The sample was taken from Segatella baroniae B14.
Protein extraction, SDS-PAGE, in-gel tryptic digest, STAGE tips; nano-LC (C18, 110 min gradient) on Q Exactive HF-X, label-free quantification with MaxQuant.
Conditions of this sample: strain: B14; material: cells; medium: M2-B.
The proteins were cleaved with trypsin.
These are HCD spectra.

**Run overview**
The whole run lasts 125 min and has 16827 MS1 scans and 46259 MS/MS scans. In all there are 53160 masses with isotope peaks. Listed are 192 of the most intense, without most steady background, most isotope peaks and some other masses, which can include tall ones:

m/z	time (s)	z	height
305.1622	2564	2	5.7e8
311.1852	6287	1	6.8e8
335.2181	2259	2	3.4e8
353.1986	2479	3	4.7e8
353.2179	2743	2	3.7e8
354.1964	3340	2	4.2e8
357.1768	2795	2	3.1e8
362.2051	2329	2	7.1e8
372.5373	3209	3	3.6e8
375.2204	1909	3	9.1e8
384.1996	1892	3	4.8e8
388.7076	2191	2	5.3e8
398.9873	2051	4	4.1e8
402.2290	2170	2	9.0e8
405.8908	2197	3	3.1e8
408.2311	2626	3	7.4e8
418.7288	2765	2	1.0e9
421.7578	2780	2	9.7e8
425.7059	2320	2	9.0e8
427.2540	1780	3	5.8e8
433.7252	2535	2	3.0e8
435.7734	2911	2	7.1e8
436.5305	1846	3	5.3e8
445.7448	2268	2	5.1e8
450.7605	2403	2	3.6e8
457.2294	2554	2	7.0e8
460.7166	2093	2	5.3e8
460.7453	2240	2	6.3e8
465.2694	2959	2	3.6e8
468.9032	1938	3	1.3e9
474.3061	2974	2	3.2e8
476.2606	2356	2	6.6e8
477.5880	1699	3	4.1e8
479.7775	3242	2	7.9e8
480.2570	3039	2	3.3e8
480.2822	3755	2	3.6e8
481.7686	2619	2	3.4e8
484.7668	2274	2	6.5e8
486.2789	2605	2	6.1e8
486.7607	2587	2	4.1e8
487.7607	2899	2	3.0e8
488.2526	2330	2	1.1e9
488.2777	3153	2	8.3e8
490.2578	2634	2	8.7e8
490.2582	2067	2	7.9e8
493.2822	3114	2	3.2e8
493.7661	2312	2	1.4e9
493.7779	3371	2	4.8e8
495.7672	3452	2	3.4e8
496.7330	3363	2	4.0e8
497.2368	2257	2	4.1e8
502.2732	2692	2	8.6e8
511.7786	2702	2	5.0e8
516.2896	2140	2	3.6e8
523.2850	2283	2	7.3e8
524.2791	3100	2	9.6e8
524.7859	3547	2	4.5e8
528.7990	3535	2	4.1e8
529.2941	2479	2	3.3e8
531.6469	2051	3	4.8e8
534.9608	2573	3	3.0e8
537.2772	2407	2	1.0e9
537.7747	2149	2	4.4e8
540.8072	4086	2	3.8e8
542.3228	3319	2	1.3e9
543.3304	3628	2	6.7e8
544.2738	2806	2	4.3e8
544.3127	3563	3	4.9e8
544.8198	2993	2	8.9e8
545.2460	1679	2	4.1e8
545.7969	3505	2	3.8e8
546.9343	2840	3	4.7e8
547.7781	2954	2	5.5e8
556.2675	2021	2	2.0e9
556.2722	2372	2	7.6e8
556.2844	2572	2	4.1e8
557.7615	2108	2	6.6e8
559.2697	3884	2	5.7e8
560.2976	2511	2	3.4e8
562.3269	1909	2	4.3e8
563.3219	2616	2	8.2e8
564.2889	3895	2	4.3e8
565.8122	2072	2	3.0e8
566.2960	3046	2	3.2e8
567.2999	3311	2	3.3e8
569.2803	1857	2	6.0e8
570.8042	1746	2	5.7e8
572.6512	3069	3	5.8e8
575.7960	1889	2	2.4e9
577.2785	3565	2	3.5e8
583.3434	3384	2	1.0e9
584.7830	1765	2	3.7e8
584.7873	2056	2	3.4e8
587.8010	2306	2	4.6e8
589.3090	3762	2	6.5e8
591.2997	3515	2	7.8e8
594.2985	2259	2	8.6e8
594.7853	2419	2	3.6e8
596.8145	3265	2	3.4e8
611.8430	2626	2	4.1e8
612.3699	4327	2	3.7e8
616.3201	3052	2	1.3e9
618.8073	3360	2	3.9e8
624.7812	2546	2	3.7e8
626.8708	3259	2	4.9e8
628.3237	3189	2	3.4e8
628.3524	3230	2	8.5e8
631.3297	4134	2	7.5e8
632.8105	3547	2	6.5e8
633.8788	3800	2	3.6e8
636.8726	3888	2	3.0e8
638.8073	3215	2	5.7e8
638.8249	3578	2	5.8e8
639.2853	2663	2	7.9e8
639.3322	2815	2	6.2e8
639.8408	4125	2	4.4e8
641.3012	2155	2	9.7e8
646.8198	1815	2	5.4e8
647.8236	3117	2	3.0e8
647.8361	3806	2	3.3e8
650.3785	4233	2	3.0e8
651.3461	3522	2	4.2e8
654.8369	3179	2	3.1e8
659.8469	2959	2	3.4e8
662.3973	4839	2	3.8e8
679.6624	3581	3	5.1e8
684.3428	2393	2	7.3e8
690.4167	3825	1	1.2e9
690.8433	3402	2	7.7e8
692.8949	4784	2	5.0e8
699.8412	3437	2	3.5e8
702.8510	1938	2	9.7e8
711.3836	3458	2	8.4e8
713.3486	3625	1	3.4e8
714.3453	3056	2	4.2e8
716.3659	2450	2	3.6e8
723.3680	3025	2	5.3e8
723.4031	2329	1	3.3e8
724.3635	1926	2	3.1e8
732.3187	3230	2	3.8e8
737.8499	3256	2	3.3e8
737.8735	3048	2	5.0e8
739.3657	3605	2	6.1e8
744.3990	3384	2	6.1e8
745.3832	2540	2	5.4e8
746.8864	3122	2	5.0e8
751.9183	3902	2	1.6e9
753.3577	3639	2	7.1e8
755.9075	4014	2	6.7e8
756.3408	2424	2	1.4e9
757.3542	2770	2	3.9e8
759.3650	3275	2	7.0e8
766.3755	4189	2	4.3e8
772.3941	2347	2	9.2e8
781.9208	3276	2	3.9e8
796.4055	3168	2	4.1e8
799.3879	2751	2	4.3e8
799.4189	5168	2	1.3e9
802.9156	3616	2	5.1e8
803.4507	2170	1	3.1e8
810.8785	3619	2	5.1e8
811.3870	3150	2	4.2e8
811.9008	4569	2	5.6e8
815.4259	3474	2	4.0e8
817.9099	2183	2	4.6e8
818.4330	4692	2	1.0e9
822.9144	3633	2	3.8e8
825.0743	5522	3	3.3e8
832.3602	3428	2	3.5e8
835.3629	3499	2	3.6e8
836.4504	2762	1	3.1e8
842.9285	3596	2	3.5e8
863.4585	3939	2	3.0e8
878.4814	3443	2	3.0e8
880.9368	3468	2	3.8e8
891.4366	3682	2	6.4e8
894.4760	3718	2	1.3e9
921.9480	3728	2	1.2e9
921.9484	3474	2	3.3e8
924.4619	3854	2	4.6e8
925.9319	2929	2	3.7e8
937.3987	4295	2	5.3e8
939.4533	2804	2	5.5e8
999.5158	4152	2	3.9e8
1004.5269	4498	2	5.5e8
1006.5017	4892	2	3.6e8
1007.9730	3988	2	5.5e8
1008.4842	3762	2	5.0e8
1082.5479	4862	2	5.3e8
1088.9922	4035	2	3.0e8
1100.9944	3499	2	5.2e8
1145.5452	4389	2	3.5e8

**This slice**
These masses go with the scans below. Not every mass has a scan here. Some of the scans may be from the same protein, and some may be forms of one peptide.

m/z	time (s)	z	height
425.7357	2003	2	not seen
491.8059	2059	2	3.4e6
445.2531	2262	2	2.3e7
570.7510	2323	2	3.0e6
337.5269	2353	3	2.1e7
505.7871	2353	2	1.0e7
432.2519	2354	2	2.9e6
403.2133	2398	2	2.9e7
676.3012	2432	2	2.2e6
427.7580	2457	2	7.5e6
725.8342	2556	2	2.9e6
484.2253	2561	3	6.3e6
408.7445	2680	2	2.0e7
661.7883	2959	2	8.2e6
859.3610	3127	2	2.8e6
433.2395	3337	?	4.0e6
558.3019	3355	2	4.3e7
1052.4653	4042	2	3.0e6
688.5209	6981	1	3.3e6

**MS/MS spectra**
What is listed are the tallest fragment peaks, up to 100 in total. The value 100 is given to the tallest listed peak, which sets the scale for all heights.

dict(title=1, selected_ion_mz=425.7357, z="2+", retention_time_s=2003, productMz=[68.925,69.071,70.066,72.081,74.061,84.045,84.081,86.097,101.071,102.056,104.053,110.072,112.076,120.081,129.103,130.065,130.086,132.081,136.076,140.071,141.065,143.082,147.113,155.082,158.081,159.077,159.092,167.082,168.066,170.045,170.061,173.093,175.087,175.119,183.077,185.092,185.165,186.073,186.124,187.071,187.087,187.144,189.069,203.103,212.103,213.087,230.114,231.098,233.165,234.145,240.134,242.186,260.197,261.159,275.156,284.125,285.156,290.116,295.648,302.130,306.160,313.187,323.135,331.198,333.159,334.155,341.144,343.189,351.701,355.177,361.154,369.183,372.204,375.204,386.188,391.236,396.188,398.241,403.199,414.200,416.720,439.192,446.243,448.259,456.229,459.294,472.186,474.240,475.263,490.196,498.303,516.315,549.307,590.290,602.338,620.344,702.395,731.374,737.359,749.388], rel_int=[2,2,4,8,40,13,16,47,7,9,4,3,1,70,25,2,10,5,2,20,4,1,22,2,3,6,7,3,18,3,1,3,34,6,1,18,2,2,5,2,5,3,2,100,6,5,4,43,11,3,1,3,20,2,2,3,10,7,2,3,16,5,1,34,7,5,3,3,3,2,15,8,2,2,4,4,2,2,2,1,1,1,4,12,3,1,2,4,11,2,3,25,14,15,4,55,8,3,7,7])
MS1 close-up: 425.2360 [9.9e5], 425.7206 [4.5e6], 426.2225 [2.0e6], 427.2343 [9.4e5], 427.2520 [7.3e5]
First choice: FWGKPSK with an M+1 precursor
Certainty: almost certain
Close rivals: n/a
Protein: Glycoside hydrolase, family 28 (PBR_0609, D8DZK3, Segatella baroniae)
Fragment matches:
Imm-F	120.081
y3	331.198
y1-H2O	129.103
y5	516.315
y1	147.113
a2	306.160
Imm-K-NH3	84.081
y1-NH3	130.086
y6	702.395
Imm-W	159.092
b2	334.155
y3-H2O	313.187
Imm-P	70.066
y2	234.145
y6++	351.701
y6-NH3++	343.189
y5-H2O	498.303
internal WGK	372.204
y4	459.294
precursor-NH3++	416.720

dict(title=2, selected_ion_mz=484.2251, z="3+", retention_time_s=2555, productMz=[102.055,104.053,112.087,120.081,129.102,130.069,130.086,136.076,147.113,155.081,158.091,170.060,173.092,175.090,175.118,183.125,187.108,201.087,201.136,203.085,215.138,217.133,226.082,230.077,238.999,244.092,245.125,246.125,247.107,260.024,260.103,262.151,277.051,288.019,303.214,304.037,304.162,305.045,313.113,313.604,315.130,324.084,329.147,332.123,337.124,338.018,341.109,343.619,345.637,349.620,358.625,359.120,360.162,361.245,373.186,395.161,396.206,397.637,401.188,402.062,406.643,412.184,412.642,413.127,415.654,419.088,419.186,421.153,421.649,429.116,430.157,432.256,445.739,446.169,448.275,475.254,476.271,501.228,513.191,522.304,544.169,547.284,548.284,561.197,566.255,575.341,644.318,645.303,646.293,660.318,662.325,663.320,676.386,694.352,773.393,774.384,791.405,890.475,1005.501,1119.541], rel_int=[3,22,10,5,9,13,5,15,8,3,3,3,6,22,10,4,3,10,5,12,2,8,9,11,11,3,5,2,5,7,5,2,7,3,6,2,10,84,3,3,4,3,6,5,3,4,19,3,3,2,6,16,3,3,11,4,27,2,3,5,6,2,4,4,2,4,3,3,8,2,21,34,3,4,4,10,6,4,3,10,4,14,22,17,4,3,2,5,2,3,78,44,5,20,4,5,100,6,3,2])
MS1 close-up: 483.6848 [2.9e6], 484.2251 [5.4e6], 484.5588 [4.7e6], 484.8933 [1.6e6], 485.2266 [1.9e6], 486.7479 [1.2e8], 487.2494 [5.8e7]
First choice: MAENDVPFDERK
Certainty: almost certain
Close rivals: n/a
Protein: Glycoside hydrolase, family 28 (PBR_0609, D8DZK3, Segatella baroniae)
Fragment matches:
y6	791.405
y3	432.256
y6++	396.206
Imm-M	104.053
a2	175.090
internal AEND	430.157
y5	694.352
internal END-H2O	341.109
b5	561.197
internal END	359.120
y4	547.284
b2	203.085
Imm-R-NH3	112.087
y1-H2O	129.102
y1	147.113
y2	303.214
internal NDV	329.147
y7	890.475
internal PFDER	645.303
y1-NH3	130.086
b3	332.123
Imm-F	120.081
y6-NH3	774.384
b4	446.169
y6-H2O	773.393
internal AEN	315.130
b5-NH3	544.169
Imm-E	102.055
y8	1005.501
y7++	445.739
y11++	660.318
y9	1119.541

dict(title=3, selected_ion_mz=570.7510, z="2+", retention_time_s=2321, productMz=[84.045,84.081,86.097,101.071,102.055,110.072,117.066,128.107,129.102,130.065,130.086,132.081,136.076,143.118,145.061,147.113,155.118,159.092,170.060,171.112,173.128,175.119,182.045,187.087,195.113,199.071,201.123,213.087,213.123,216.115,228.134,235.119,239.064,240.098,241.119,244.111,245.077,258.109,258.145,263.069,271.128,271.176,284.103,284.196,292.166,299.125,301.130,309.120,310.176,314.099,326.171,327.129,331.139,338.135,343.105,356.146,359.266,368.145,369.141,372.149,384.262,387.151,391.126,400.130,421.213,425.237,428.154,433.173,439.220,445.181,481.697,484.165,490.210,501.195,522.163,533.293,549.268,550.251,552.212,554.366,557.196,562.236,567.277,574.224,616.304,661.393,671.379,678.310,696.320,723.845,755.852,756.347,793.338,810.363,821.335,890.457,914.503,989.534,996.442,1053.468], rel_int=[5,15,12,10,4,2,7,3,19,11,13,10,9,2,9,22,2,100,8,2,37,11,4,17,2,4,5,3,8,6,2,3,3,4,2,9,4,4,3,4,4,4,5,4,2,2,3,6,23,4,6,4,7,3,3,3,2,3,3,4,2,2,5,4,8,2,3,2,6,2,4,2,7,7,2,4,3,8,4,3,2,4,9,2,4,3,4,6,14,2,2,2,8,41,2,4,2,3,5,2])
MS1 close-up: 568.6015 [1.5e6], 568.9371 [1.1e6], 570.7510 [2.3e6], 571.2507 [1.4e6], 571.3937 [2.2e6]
First choice: SGWNEQEYK
Certainty: almost certain
Close rivals: n/a
Protein: Glycoside hydrolase, family 28 (PBR_0609, D8DZK3, Segatella baroniae)
Fragment matches:
Imm-W	159.092
y6	810.363
y2	310.176
y1	147.113
y1-H2O	129.102
Imm-K-NH3	84.081
y5	696.320
y1-NH3	130.086
Imm-Q	101.071
y4	567.277
Imm-Y	136.076
b2	145.061
y6-NH3	793.338
y4-NH3	550.251
y7-NH3++	490.210
a2	117.066
b3	331.139
internal NEQE	501.195
y3	439.220
y5-H2O	678.310
Imm-E-H2O	84.045
y7	996.442
internal EQ	258.109
internal EQ-H2O	240.098
internal NEQ	372.149
Imm-E	102.055
precursor-NH3++	562.236
y4-H2O	549.268
internal WN	301.130
internal EQE-H2O	369.141
b4-NH3	428.154
y8	1053.468
b5	574.224
y2-H2O	292.166
b4	445.181
internal EQE	387.151
b5-NH3	557.196

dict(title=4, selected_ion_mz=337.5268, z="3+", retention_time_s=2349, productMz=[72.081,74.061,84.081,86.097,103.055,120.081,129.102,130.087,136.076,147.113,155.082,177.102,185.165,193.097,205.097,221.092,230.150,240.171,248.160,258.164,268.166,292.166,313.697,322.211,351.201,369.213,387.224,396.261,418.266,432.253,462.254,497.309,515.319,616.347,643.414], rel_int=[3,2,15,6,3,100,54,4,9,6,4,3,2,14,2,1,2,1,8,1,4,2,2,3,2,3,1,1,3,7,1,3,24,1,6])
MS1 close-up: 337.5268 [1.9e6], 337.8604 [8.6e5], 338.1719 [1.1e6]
First choice: FGYKPGITK
Certainty: almost certain
Close rivals: n/a
Protein: Glycoside hydrolase, family 28 (PBR_0609, D8DZK3, Segatella baroniae)
Fragment matches:
Imm-F	120.081
y1-H2O	129.102
y5	515.319
Imm-K-NH3	84.081
internal GY-CO	193.097
Imm-Y	136.076
y2	248.160
y8++	432.253
y1	147.113
Imm-L/I	86.097
y6	643.414
internal PGI	268.166
y1-NH3	130.087
internal PG	155.082
internal PGIT	369.213
a2	177.102
y6++	322.211
y4	418.266
y5-H2O	497.309
y2-H2O	230.150
internal YK	292.166
y1++	74.061
b2	205.097
y6-NH3++	313.697
internal KPGI	396.261
y5++	258.164
internal GY	221.092

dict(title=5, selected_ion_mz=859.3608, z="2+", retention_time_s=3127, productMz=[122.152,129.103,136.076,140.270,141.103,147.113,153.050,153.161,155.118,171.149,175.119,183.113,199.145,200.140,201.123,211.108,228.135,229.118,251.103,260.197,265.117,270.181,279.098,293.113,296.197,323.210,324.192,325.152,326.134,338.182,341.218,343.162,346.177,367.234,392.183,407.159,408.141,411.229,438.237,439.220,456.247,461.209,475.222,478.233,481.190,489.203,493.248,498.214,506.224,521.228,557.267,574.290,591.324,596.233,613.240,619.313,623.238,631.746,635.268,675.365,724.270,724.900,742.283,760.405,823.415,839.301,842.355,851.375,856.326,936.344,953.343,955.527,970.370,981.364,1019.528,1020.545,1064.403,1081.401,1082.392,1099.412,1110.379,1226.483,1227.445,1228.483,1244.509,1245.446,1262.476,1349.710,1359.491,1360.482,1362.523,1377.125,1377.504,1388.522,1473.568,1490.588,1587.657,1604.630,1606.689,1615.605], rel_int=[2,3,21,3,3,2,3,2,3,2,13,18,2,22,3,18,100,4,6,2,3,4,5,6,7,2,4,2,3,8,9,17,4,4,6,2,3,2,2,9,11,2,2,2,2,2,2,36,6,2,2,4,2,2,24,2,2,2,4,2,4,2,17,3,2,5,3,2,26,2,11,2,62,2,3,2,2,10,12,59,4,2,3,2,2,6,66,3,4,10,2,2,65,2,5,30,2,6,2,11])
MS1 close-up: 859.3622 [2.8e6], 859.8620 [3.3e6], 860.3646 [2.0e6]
First choice: INLDYENNEDC(+57.02)YR
Certainty: almost certain
Close rivals: n/a
Protein: Glycoside hydrolase, family 28 (PBR_0609, D8DZK3, Segatella baroniae)
Fragment matches:
b2	228.135
y9	1262.476
y10	1377.504
y7	970.370
y8	1099.412
y3	498.214
y11	1490.588
y6	856.326
y4	613.240
a2	200.140
Imm-Y	136.076
b2-NH3	211.108
internal NLD	343.162
y5	742.283
y1	175.119
y8-NH3	1082.392
y7-NH3	953.343
b4	456.247
y10-NH3	1360.482
y8-H2O	1081.401
b4-NH3	439.220
b3	341.218
y2	338.182
y9-NH3	1245.446
internal LDY	392.183
internal NLDY	506.224
y12	1604.630
internal YE	293.113
internal DY-CO	251.103
internal DY	279.098
y11-NH3	1473.568
y6-NH3	839.301
y10-H2O	1359.491
y5-H2O	724.270
internal LD	229.118
b3-NH3	324.192
internal DYE	408.141
internal LD-CO	201.123
internal YE-CO	265.117
b5	619.313
internal LDYE	521.228
b3-H2O	323.210
b4-H2O	438.237
y9++	631.746
y3-NH3	481.190
b11-H2O	1362.523
internal YEN	407.159

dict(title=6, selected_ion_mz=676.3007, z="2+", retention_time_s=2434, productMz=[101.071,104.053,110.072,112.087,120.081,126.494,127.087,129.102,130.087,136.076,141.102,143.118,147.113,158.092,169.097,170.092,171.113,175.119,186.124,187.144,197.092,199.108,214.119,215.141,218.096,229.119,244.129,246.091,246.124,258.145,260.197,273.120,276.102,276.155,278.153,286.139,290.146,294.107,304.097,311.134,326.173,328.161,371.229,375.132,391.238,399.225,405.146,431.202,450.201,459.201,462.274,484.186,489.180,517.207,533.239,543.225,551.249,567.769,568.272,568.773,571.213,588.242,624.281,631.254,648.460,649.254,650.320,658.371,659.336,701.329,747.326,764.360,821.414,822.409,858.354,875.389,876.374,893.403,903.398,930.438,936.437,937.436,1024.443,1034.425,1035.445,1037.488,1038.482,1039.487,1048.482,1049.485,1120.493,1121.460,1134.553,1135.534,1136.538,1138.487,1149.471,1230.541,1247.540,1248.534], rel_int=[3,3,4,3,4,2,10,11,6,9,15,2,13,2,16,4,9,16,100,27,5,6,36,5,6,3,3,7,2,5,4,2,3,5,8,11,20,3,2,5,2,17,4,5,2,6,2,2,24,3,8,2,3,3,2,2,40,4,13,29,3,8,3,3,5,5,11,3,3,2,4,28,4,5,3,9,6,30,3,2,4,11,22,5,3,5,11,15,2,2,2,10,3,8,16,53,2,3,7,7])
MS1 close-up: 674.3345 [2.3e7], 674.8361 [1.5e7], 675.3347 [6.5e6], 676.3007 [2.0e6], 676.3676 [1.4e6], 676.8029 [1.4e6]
First choice: NVNMENVTC(+71.04)EK
Certainty: highly likely
Close rivals: n/a
Protein: Glycoside hydrolase, family 28 (PBR_0609, D8DZK3, Segatella baroniae)
Fragment matches:
a2	186.124
y9	1138.487
y4	551.249
b2	214.119
y7	893.403
y6	764.360
y3	450.201
y8	1024.443
b3	328.161
y1	147.113
y1-H2O	129.102
y5	650.320
y9-NH3	1121.460
y7-H2O	875.389
b5	588.242
internal NM	246.091
y1-NH3	130.087
internal NM-CO	218.096
y7-NH3	876.374
b3-NH3	311.134
internal NME	375.132
b2-NH3	197.092
y2	276.155
y2-H2O	258.145
b5-NH3	571.213
b4	459.201
Imm-M	104.053
internal TC(+71.04)	276.102
y4-H2O	533.239
internal TC(+71.04)E	405.146
internal C(+71.04)E	304.097

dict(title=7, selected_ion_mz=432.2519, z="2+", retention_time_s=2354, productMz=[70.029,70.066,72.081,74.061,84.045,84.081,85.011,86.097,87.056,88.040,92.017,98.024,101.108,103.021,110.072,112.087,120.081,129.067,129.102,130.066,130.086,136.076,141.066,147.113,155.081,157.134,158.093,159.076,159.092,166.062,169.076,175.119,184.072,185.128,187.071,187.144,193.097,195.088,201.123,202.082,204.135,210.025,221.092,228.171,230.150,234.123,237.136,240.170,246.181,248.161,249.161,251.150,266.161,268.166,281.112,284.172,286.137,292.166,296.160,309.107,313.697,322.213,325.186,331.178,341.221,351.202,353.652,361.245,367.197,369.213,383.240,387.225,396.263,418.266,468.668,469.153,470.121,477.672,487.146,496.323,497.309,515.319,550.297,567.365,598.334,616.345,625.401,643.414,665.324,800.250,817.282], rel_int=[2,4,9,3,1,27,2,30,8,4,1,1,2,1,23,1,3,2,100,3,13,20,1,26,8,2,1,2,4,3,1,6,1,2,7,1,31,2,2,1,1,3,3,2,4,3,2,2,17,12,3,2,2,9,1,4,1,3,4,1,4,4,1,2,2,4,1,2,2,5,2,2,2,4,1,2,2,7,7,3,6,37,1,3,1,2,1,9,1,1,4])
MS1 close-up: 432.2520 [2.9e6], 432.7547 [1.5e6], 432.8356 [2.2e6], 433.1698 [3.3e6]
Compared with scan 4, this peptide measures about 147.07 Da lighter. The peaks in common include that scan's y1, y2, y4, y5, y6 and y6++.
First choice: GYKPGITK
Certainty: almost certain
Close rivals: n/a
Protein: Glycoside hydrolase, family 28 (PBR_0609, D8DZK3, Segatella baroniae)
Fragment matches:
y1-H2O	129.102
y5	515.319
a2	193.097
Imm-L/I	86.097
Imm-K-NH3	84.081
y1	147.113
Imm-Y	136.076
y1-NH3	130.086
y2	248.161
internal PGI	268.166
y6	643.414
y5-H2O	497.309
internal PGIT	369.213
y6++	322.213
Imm-P	70.066
y2-H2O	230.150
y6-NH3++	313.697
y4	418.266
Imm-T	74.061
b2	221.092
y5-H2O++	249.161
internal KPGI	396.263
Imm-K	101.108
y4-NH3++	201.123
y3	361.245
b3-H2O	331.178
b6	616.345
y6-H2O	625.401
b6-H2O	598.334

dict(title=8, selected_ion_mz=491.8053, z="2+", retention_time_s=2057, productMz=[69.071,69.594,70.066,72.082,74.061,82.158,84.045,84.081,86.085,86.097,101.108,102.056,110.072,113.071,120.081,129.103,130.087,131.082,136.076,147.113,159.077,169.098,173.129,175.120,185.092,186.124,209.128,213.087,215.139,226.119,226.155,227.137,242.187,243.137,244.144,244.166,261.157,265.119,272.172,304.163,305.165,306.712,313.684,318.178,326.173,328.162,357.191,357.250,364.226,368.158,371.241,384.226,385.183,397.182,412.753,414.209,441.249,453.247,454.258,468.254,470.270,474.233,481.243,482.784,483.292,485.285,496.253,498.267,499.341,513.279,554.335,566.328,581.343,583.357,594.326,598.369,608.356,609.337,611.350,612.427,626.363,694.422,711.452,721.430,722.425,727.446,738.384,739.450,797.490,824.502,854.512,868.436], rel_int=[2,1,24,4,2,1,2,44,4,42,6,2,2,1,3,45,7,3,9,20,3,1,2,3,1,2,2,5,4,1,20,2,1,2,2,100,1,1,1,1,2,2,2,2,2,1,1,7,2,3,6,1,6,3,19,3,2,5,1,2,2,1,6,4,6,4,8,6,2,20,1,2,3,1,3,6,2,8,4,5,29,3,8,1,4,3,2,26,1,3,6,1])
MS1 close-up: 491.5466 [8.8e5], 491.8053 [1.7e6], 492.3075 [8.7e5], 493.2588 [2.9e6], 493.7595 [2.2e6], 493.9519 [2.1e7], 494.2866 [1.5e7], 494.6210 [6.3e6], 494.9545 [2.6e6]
First choice: KGGGNVIIPK
Certainty: almost certain
Close rivals: n/a
Protein: Glycoside hydrolase, family 28 (PBR_0609, D8DZK3, Segatella baroniae)
Fragment matches:
y2	244.166
y1-H2O	129.103
Imm-K-NH3	84.081
Imm-L/I	86.097
b7	626.363
b8	739.450
Imm-P	70.066
b6	513.279
y1	147.113
y2-H2O	226.155
b6-NH3	496.253
b7-NH3	609.337
a8	711.452
y1-NH3	130.087
y3	357.250
a7	598.369
y9	854.512
a1	101.108
precursor-NH3++	483.292
a6	485.285
b8-NH3	722.425
Imm-V	72.082
b5-NH3	397.182
b5	414.209
b7++	313.684
y2-NH3	227.137
b7-H2O	608.356
b2	186.124
b8-H2O	721.430
b3-NH3	226.119
y8	797.490
b2-NH3	169.098
internal GGNV	328.162
internal GNVI	384.226

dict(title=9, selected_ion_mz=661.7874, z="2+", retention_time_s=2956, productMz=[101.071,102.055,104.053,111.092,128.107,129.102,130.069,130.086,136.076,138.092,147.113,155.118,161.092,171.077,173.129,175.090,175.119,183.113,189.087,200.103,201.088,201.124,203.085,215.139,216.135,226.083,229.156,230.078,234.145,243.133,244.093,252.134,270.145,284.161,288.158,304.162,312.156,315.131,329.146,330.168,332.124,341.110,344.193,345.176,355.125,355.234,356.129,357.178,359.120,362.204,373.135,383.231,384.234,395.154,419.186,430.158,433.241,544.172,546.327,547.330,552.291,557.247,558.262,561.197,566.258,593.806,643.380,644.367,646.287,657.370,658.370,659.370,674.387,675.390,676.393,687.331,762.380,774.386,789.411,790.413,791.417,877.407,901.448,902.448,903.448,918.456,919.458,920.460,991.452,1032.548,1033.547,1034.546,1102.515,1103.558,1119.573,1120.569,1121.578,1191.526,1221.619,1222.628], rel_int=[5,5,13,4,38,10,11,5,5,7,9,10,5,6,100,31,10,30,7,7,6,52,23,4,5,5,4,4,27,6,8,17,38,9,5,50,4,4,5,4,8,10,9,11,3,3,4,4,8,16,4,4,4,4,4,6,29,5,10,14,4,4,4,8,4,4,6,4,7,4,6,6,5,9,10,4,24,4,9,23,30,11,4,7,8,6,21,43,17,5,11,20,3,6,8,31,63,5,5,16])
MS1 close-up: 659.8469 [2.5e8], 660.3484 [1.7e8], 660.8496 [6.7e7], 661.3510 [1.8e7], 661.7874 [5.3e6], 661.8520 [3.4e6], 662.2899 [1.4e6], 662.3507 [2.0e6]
Against scan 2, the neutral mass is about 128.09 Da lighter. Shared peaks include that scan's b2, b3 and b5. Shifted by that mass: scan 2's y2 to 175.119 (y1 here), y3 to 304.162 (y2 here), y4 to 419.186 (y3 here), y5 to 566.258 (y4 here), y7 to 762.380 (y6 here).
First choice: MAENDVPFDER
Certainty: almost certain
Close rivals: n/a
Protein: Glycoside hydrolase, family 28 (PBR_0609, D8DZK3, Segatella baroniae)
Fragment matches:
y2	304.162
a2	175.090
y6	762.380
b2	203.085
y8	991.452
Imm-M	104.053
y7	877.407
y1	175.119
b3	332.124
b5	561.197
y5-NH3	646.287
b5-NH3	544.172
Imm-E	102.055
y10	1191.526
y3	419.186
y4	566.258

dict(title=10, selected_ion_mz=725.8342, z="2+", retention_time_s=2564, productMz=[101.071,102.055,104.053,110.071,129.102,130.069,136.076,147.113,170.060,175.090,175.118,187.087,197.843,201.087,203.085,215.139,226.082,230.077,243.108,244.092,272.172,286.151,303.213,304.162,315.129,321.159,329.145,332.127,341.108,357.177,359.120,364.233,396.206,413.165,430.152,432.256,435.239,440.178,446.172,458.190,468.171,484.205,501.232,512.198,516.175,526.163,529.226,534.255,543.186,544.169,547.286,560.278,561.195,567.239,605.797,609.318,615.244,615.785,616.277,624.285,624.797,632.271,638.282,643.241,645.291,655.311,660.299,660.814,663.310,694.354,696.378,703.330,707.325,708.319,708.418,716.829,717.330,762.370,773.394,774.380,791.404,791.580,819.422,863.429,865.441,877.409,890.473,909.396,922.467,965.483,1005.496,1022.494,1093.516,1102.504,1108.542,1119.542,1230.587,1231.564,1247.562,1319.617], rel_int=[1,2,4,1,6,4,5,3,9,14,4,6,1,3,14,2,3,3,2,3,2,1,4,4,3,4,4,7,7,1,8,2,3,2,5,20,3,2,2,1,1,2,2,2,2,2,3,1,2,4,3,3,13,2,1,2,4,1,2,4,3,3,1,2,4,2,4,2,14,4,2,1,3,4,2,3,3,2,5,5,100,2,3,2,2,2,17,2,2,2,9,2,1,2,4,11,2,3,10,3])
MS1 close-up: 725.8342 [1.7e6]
The same neutral mass as scan 2, at another charge and at about the same time. The peaks in common include scan 2's y3, y4, y5, y6, y6++, y7, y8 and y9.
First choice: MAENDVPFDERK
Certainty: almost certain
Close rivals: n/a
Protein: Glycoside hydrolase, family 28 (PBR_0609, D8DZK3, Segatella baroniae)
Fragment matches:
y6	791.404
y3	432.256
y7	890.473
a2	175.090
b2	203.085
b5	561.195
y9	1119.542
y8	1005.496
internal END	359.120
internal END-H2O	341.108
b3	332.127
y1-H2O	129.102
y6-H2O	773.394
y6-NH3	774.380
b5-NH3	544.169
Imm-M	104.053
y5	694.354
internal NDV	329.145
y2	303.213
y10++	624.797
internal AE	201.087
y11	1319.617
internal EN-H2O	226.082
y1	147.113
internal ND	230.077
y4	547.286
precursor-H2O++ iso1	717.330
internal EN	244.092
y9++	560.278
y6++	396.206
precursor-H2O++	716.829
internal AEN	315.129
y10-NH3	1231.564
b5-H2O	543.186
b4	446.172
b6-NH3	643.241
Imm-E	102.055
y10-NH3++	616.277
internal ENDV	458.190
internal ER	286.151
y10-H2O++	615.785

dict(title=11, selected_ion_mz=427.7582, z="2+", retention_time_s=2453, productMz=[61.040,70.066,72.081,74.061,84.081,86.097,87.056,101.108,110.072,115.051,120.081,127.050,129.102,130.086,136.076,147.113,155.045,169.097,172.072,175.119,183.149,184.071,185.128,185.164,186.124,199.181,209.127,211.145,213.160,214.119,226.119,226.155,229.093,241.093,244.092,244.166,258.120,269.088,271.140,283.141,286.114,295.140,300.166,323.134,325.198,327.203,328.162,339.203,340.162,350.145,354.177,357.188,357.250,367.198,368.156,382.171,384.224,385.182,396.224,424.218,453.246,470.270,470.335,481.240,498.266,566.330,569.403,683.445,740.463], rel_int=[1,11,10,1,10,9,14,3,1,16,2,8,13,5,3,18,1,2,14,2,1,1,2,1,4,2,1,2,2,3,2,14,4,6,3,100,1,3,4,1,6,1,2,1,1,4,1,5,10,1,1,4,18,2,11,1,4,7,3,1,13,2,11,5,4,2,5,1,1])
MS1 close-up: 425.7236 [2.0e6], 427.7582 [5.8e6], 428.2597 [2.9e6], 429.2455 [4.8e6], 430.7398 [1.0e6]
Compared with scan 8, this peptide measures about 128.09 Da lighter. Shared peaks include scan 8's y1, y2 and y3. Moved by the same mass: scan 8's b5 to 286.114 (b4 here), b6 to 385.182 (b5 here), b7 to 498.266 (b6 here).
First choice: GGGNVIIPK
Certainty: almost certain
Close rivals: n/a
Protein: Glycoside hydrolase, family 28 (PBR_0609, D8DZK3, Segatella baroniae)
Fragment matches:
y2	244.166
y1	147.113
y3	357.250
b2	115.051
a2	87.056
y2-H2O	226.155
b3	172.072
y1-H2O	129.102
b5-NH3	368.156
y4	470.335
Imm-P	70.066
Imm-V	72.081
Imm-K-NH3	84.081
Imm-L/I	86.097
b5	385.182
b4	286.114
y1-NH3	130.086
y5	569.403
b6-NH3	481.240
internal GNV	271.140
b6	498.266
a5	357.188
internal GNVI	384.224
internal GGN	229.093
internal NV-CO	186.124
internal NVI	327.203
internal NV	214.119
Imm-K	101.108
b4-NH3	269.088
internal VI	213.160
internal IP	211.145
a6	470.270
y7	740.463
internal GGNV	328.162
internal VI-CO	185.164
y6	683.445
internal IP-CO	183.149
a4	258.120

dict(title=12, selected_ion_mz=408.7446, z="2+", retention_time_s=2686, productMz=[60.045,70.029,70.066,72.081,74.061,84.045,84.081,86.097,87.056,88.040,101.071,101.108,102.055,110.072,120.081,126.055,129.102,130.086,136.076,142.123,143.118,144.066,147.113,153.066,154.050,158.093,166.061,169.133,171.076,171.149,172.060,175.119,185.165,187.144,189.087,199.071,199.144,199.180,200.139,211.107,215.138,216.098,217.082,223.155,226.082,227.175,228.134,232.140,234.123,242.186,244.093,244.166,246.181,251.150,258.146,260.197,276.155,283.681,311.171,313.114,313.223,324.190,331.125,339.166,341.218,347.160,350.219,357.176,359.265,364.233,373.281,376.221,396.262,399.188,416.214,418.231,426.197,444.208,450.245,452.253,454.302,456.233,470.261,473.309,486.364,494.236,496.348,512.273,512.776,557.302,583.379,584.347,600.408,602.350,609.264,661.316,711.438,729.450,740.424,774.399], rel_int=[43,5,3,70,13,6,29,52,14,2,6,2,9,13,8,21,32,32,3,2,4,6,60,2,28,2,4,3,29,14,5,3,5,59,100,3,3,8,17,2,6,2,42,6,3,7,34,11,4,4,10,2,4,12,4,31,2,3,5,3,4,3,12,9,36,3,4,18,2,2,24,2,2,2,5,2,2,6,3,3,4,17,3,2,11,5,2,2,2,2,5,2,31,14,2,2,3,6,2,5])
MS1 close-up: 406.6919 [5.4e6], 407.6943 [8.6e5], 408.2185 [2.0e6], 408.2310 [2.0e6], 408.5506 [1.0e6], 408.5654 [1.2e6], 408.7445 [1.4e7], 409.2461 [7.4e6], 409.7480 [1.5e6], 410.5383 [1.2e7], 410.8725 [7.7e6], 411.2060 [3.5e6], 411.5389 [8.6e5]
First choice: SENILIK
Certainty: almost certain
Close rivals: n/a
Protein: Glycoside hydrolase, family 28 (PBR_0609, D8DZK3, Segatella baroniae)
Fragment matches:
a2	189.087
y1	147.113
Imm-L/I	86.097
a1	60.045
b2	217.082
internal NIL	341.218
y1-NH3	130.086
y1-H2O	129.102
y2	260.197
y5	600.408
Imm-K-NH3	84.081
y3	373.281
internal ENI	357.176
Imm-N	87.056
b3	331.125
y4	486.364
internal ENI-H2O	339.166
Imm-E	102.055
Imm-E-H2O	84.045
b4	444.208
y6	729.450
a4	416.214
y5-NH3	583.379
y2-H2O	242.186
internal NILI	454.302
internal ENIL	470.261
b2-H2O	199.071
y6-H2O	711.438
b3-H2O	313.114
Imm-K	101.108
b4-H2O	426.197

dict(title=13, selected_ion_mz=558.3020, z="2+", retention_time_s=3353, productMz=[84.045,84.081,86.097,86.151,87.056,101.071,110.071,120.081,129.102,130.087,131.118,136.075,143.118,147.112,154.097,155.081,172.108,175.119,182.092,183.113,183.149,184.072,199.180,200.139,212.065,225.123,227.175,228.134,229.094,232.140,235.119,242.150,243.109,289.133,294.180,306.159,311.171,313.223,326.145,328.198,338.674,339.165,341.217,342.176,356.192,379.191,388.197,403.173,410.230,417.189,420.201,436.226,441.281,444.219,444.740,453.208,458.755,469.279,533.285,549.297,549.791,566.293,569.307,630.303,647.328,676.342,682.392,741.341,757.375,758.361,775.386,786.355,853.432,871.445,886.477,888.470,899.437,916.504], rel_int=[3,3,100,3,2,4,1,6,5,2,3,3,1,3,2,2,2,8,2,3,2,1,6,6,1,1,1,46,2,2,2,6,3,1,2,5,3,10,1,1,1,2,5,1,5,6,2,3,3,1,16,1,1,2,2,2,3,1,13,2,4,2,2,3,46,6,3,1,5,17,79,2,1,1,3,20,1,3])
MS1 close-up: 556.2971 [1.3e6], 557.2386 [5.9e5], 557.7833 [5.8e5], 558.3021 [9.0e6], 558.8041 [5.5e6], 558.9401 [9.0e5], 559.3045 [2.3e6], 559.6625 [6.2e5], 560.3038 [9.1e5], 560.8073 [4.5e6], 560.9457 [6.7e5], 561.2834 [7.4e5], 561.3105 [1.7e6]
First choice: GGLIQNINMR
Certainty: almost certain
Close rivals: n/a
Protein: Glycoside hydrolase, family 28 (PBR_0609, D8DZK3, Segatella baroniae)
Fragment matches:
Imm-L/I	86.097
y6	775.386
y5	647.328
b3	228.134
y7	888.470
y6-NH3	758.361
y3	420.201
y4	533.285
a4	313.223
y1	175.119
internal LI-CO	199.180
internal IQ	242.150
a3	200.139
b4	341.217
internal IQN	356.192
y2	306.159
precursor-NH3++	549.791
Imm-Q	101.071
y3-NH3	403.173
Imm-Q-NH3	84.045
y5-NH3	630.303
internal QN	243.109
precursor-H2O++	549.297
y7++	444.740
y6++	388.197
a2	87.056
b6-NH3	566.293
internal LI	227.175
y7-NH3	871.445
internal NIN	342.176
a5	441.281
y2-NH3	289.133
y7-NH3++	436.226
b5	469.279

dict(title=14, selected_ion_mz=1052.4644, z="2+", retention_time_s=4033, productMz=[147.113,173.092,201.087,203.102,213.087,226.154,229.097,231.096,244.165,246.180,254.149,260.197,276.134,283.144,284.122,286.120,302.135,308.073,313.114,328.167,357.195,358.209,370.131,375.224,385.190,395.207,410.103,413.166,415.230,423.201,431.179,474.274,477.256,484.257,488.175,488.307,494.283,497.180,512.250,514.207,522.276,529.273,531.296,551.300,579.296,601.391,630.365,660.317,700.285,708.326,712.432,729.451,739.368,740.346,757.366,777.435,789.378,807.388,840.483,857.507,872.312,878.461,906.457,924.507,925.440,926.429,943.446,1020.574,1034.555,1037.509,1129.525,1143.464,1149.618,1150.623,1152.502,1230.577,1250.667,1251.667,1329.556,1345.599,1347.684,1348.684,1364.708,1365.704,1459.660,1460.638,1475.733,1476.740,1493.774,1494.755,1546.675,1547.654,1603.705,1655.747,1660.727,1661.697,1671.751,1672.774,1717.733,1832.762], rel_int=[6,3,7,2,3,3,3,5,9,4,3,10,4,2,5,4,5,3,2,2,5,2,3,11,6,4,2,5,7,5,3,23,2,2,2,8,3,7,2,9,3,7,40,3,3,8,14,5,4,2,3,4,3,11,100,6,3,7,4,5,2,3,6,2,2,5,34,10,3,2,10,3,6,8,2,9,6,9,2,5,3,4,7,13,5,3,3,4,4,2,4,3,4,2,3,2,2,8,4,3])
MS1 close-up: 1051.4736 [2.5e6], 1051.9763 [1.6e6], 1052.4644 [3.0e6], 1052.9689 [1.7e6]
First choice: GTIDGGGSNDTWWPMNGNPK
Certainty: almost certain
Close rivals: n/a
Protein: Glycoside hydrolase, family 28 (PBR_0609, D8DZK3, Segatella baroniae)
Fragment matches:
y7	757.366
y8	943.446
y7-NH3	740.346
y9	1129.525
internal PMNGN	514.207
y10	1230.577
y2	244.165
y5	529.273
y4	415.230
y1	147.113
y11	1345.599
y6	660.317
y14	1603.705
y16	1717.733
y13	1546.675
b12-H2O	1143.464
y17	1832.762
b3-H2O	254.149
y2-H2O	226.154
y15	1660.727
y5-NH3	512.250
b13-H2O	1329.556
y3	358.209

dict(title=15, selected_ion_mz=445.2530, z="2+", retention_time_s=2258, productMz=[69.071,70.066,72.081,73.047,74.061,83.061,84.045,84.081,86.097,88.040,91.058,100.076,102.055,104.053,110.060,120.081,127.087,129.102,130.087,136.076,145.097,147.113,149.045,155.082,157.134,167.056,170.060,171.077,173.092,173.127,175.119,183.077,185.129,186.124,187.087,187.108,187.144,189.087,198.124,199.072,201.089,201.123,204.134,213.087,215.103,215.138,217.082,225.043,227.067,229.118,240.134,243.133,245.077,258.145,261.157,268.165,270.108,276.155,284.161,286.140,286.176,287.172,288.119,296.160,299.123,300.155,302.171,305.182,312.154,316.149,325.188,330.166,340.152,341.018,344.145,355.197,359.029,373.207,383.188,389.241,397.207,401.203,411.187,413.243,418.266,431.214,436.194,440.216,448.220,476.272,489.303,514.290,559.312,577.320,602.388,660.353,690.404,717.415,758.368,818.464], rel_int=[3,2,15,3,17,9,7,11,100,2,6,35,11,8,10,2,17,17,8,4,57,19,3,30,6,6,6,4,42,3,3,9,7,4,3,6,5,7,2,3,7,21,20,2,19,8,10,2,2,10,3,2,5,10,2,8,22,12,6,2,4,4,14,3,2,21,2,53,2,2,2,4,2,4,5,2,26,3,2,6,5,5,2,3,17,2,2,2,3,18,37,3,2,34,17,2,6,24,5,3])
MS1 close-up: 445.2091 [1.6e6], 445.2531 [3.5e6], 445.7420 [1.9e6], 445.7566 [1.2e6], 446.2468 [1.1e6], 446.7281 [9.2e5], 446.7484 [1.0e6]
First choice: ATDIAITGK
Certainty: almost certain
Close rivals: n/a
Protein: Glycoside hydrolase, family 28 (PBR_0609, D8DZK3, Segatella baroniae)
Fragment matches:
Imm-L/I	86.097
a2	145.097
y3	305.182
b2	173.092
y5	489.303
b2-H2O	155.082
y7	717.415
b3-H2O	270.108
internal DIA	300.155
y4-NH3++	201.123
y2	204.134
y1	147.113
Imm-T	74.061
y4	418.266
y1-H2O	129.102
y6	602.388
b3	288.119
Imm-K-NH3	84.081
internal TD	217.082
internal DI	229.118
y1-NH3	130.087
internal IT	215.138
internal AIT-H2O	268.165
internal IA	185.129
internal TD-CO	189.087
y2-NH3	187.108
internal IA-CO	157.134
internal IT-CO	187.144
b4	401.203
internal AIT	286.176
y3-H2O	287.172
y2-H2O	186.124
internal TDI	330.166
a4	373.207
internal DIAI	413.243
internal TD-H2O	199.072
y8	818.464
internal TDI-H2O	312.154
Imm-D	88.040
b4-H2O	383.188

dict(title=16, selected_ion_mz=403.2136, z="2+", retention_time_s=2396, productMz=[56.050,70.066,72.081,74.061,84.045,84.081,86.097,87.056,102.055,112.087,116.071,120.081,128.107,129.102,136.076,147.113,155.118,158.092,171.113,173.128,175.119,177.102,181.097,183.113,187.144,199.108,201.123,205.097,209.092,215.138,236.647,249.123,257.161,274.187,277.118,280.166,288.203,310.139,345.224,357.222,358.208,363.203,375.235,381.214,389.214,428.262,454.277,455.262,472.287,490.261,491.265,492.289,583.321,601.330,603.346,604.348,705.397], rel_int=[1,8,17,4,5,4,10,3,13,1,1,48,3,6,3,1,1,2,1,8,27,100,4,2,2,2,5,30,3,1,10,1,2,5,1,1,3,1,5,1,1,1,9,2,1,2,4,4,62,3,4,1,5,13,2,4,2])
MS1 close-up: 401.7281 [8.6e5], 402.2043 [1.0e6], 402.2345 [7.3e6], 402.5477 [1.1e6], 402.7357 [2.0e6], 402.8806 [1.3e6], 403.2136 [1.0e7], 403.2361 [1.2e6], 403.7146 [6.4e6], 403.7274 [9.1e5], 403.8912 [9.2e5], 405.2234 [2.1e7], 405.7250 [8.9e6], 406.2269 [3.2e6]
First choice: GFEPTVR
Certainty: almost certain
Close rivals: n/a
Protein: Glycoside hydrolase, family 28 (PBR_0609, D8DZK3, Segatella baroniae)
Fragment matches:
a2	177.102
y4	472.287
Imm-F	120.081
b2	205.097
y1	175.119
Imm-V	72.081
Imm-E	102.055
y5	601.330
y4++	236.647
y3	375.235
internal TV-CO	173.128
Imm-P	70.066
y5-H2O	583.321
internal TV	201.123
y2	274.187
Imm-E-H2O	84.045
y4-NH3	455.262
y4-H2O	454.277
Imm-T	74.061
internal PT-H2O	181.097
y2-NH3	257.161
y1-NH3	158.092
internal PT	199.108
internal TV-H2O	183.113
internal PT-CO	171.113
internal FE-CO	249.123
y3-H2O	357.222
y3-NH3	358.208
Imm-R-NH3	112.087
internal FE	277.118

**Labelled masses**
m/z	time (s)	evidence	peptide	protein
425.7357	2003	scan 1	FWGKPSK with an M+1 precursor	Glycoside hydrolase, family 28 (D8DZK3)
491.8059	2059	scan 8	KGGGNVIIPK	Glycoside hydrolase, family 28 (D8DZK3)
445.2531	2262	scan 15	ATDIAITGK	Glycoside hydrolase, family 28 (D8DZK3)
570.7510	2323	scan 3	SGWNEQEYK	Glycoside hydrolase, family 28 (D8DZK3)
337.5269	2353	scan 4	FGYKPGITK	Glycoside hydrolase, family 28 (D8DZK3)
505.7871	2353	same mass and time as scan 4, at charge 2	FGYKPGITK	Glycoside hydrolase, family 28 (D8DZK3)
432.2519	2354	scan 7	GYKPGITK	Glycoside hydrolase, family 28 (D8DZK3)
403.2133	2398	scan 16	GFEPTVR	Glycoside hydrolase, family 28 (D8DZK3)
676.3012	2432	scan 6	NVNMENVTC(+71.04)EK	Glycoside hydrolase, family 28 (D8DZK3)
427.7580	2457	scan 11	GGGNVIIPK	Glycoside hydrolase, family 28 (D8DZK3)
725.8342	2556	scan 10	MAENDVPFDERK	Glycoside hydrolase, family 28 (D8DZK3)
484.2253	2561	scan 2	MAENDVPFDERK	Glycoside hydrolase, family 28 (D8DZK3)
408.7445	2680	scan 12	SENILIK	Glycoside hydrolase, family 28 (D8DZK3)
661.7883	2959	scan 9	MAENDVPFDER	Glycoside hydrolase, family 28 (D8DZK3)
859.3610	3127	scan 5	INLDYENNEDC(+57.02)YR	Glycoside hydrolase, family 28 (D8DZK3)
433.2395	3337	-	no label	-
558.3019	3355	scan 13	GGLIQNINMR	Glycoside hydrolase, family 28 (D8DZK3)
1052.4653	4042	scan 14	GTIDGGGSNDTWWPMNGNPK	Glycoside hydrolase, family 28 (D8DZK3)
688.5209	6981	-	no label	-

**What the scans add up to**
- Scans 1, 2, 3, 4, 5, 6, 7, 8, 9, 10, 11, 12, 13, 14, 15 and 16: 15 peptides of Glycoside hydrolase, family 28 (PBR_0609, D8DZK3, Segatella baroniae). These scans cover residues 21-29, 75-84, 141-178, 192-203, 220-226, 297-303, 357-366 and 380-410 of its 856 residues.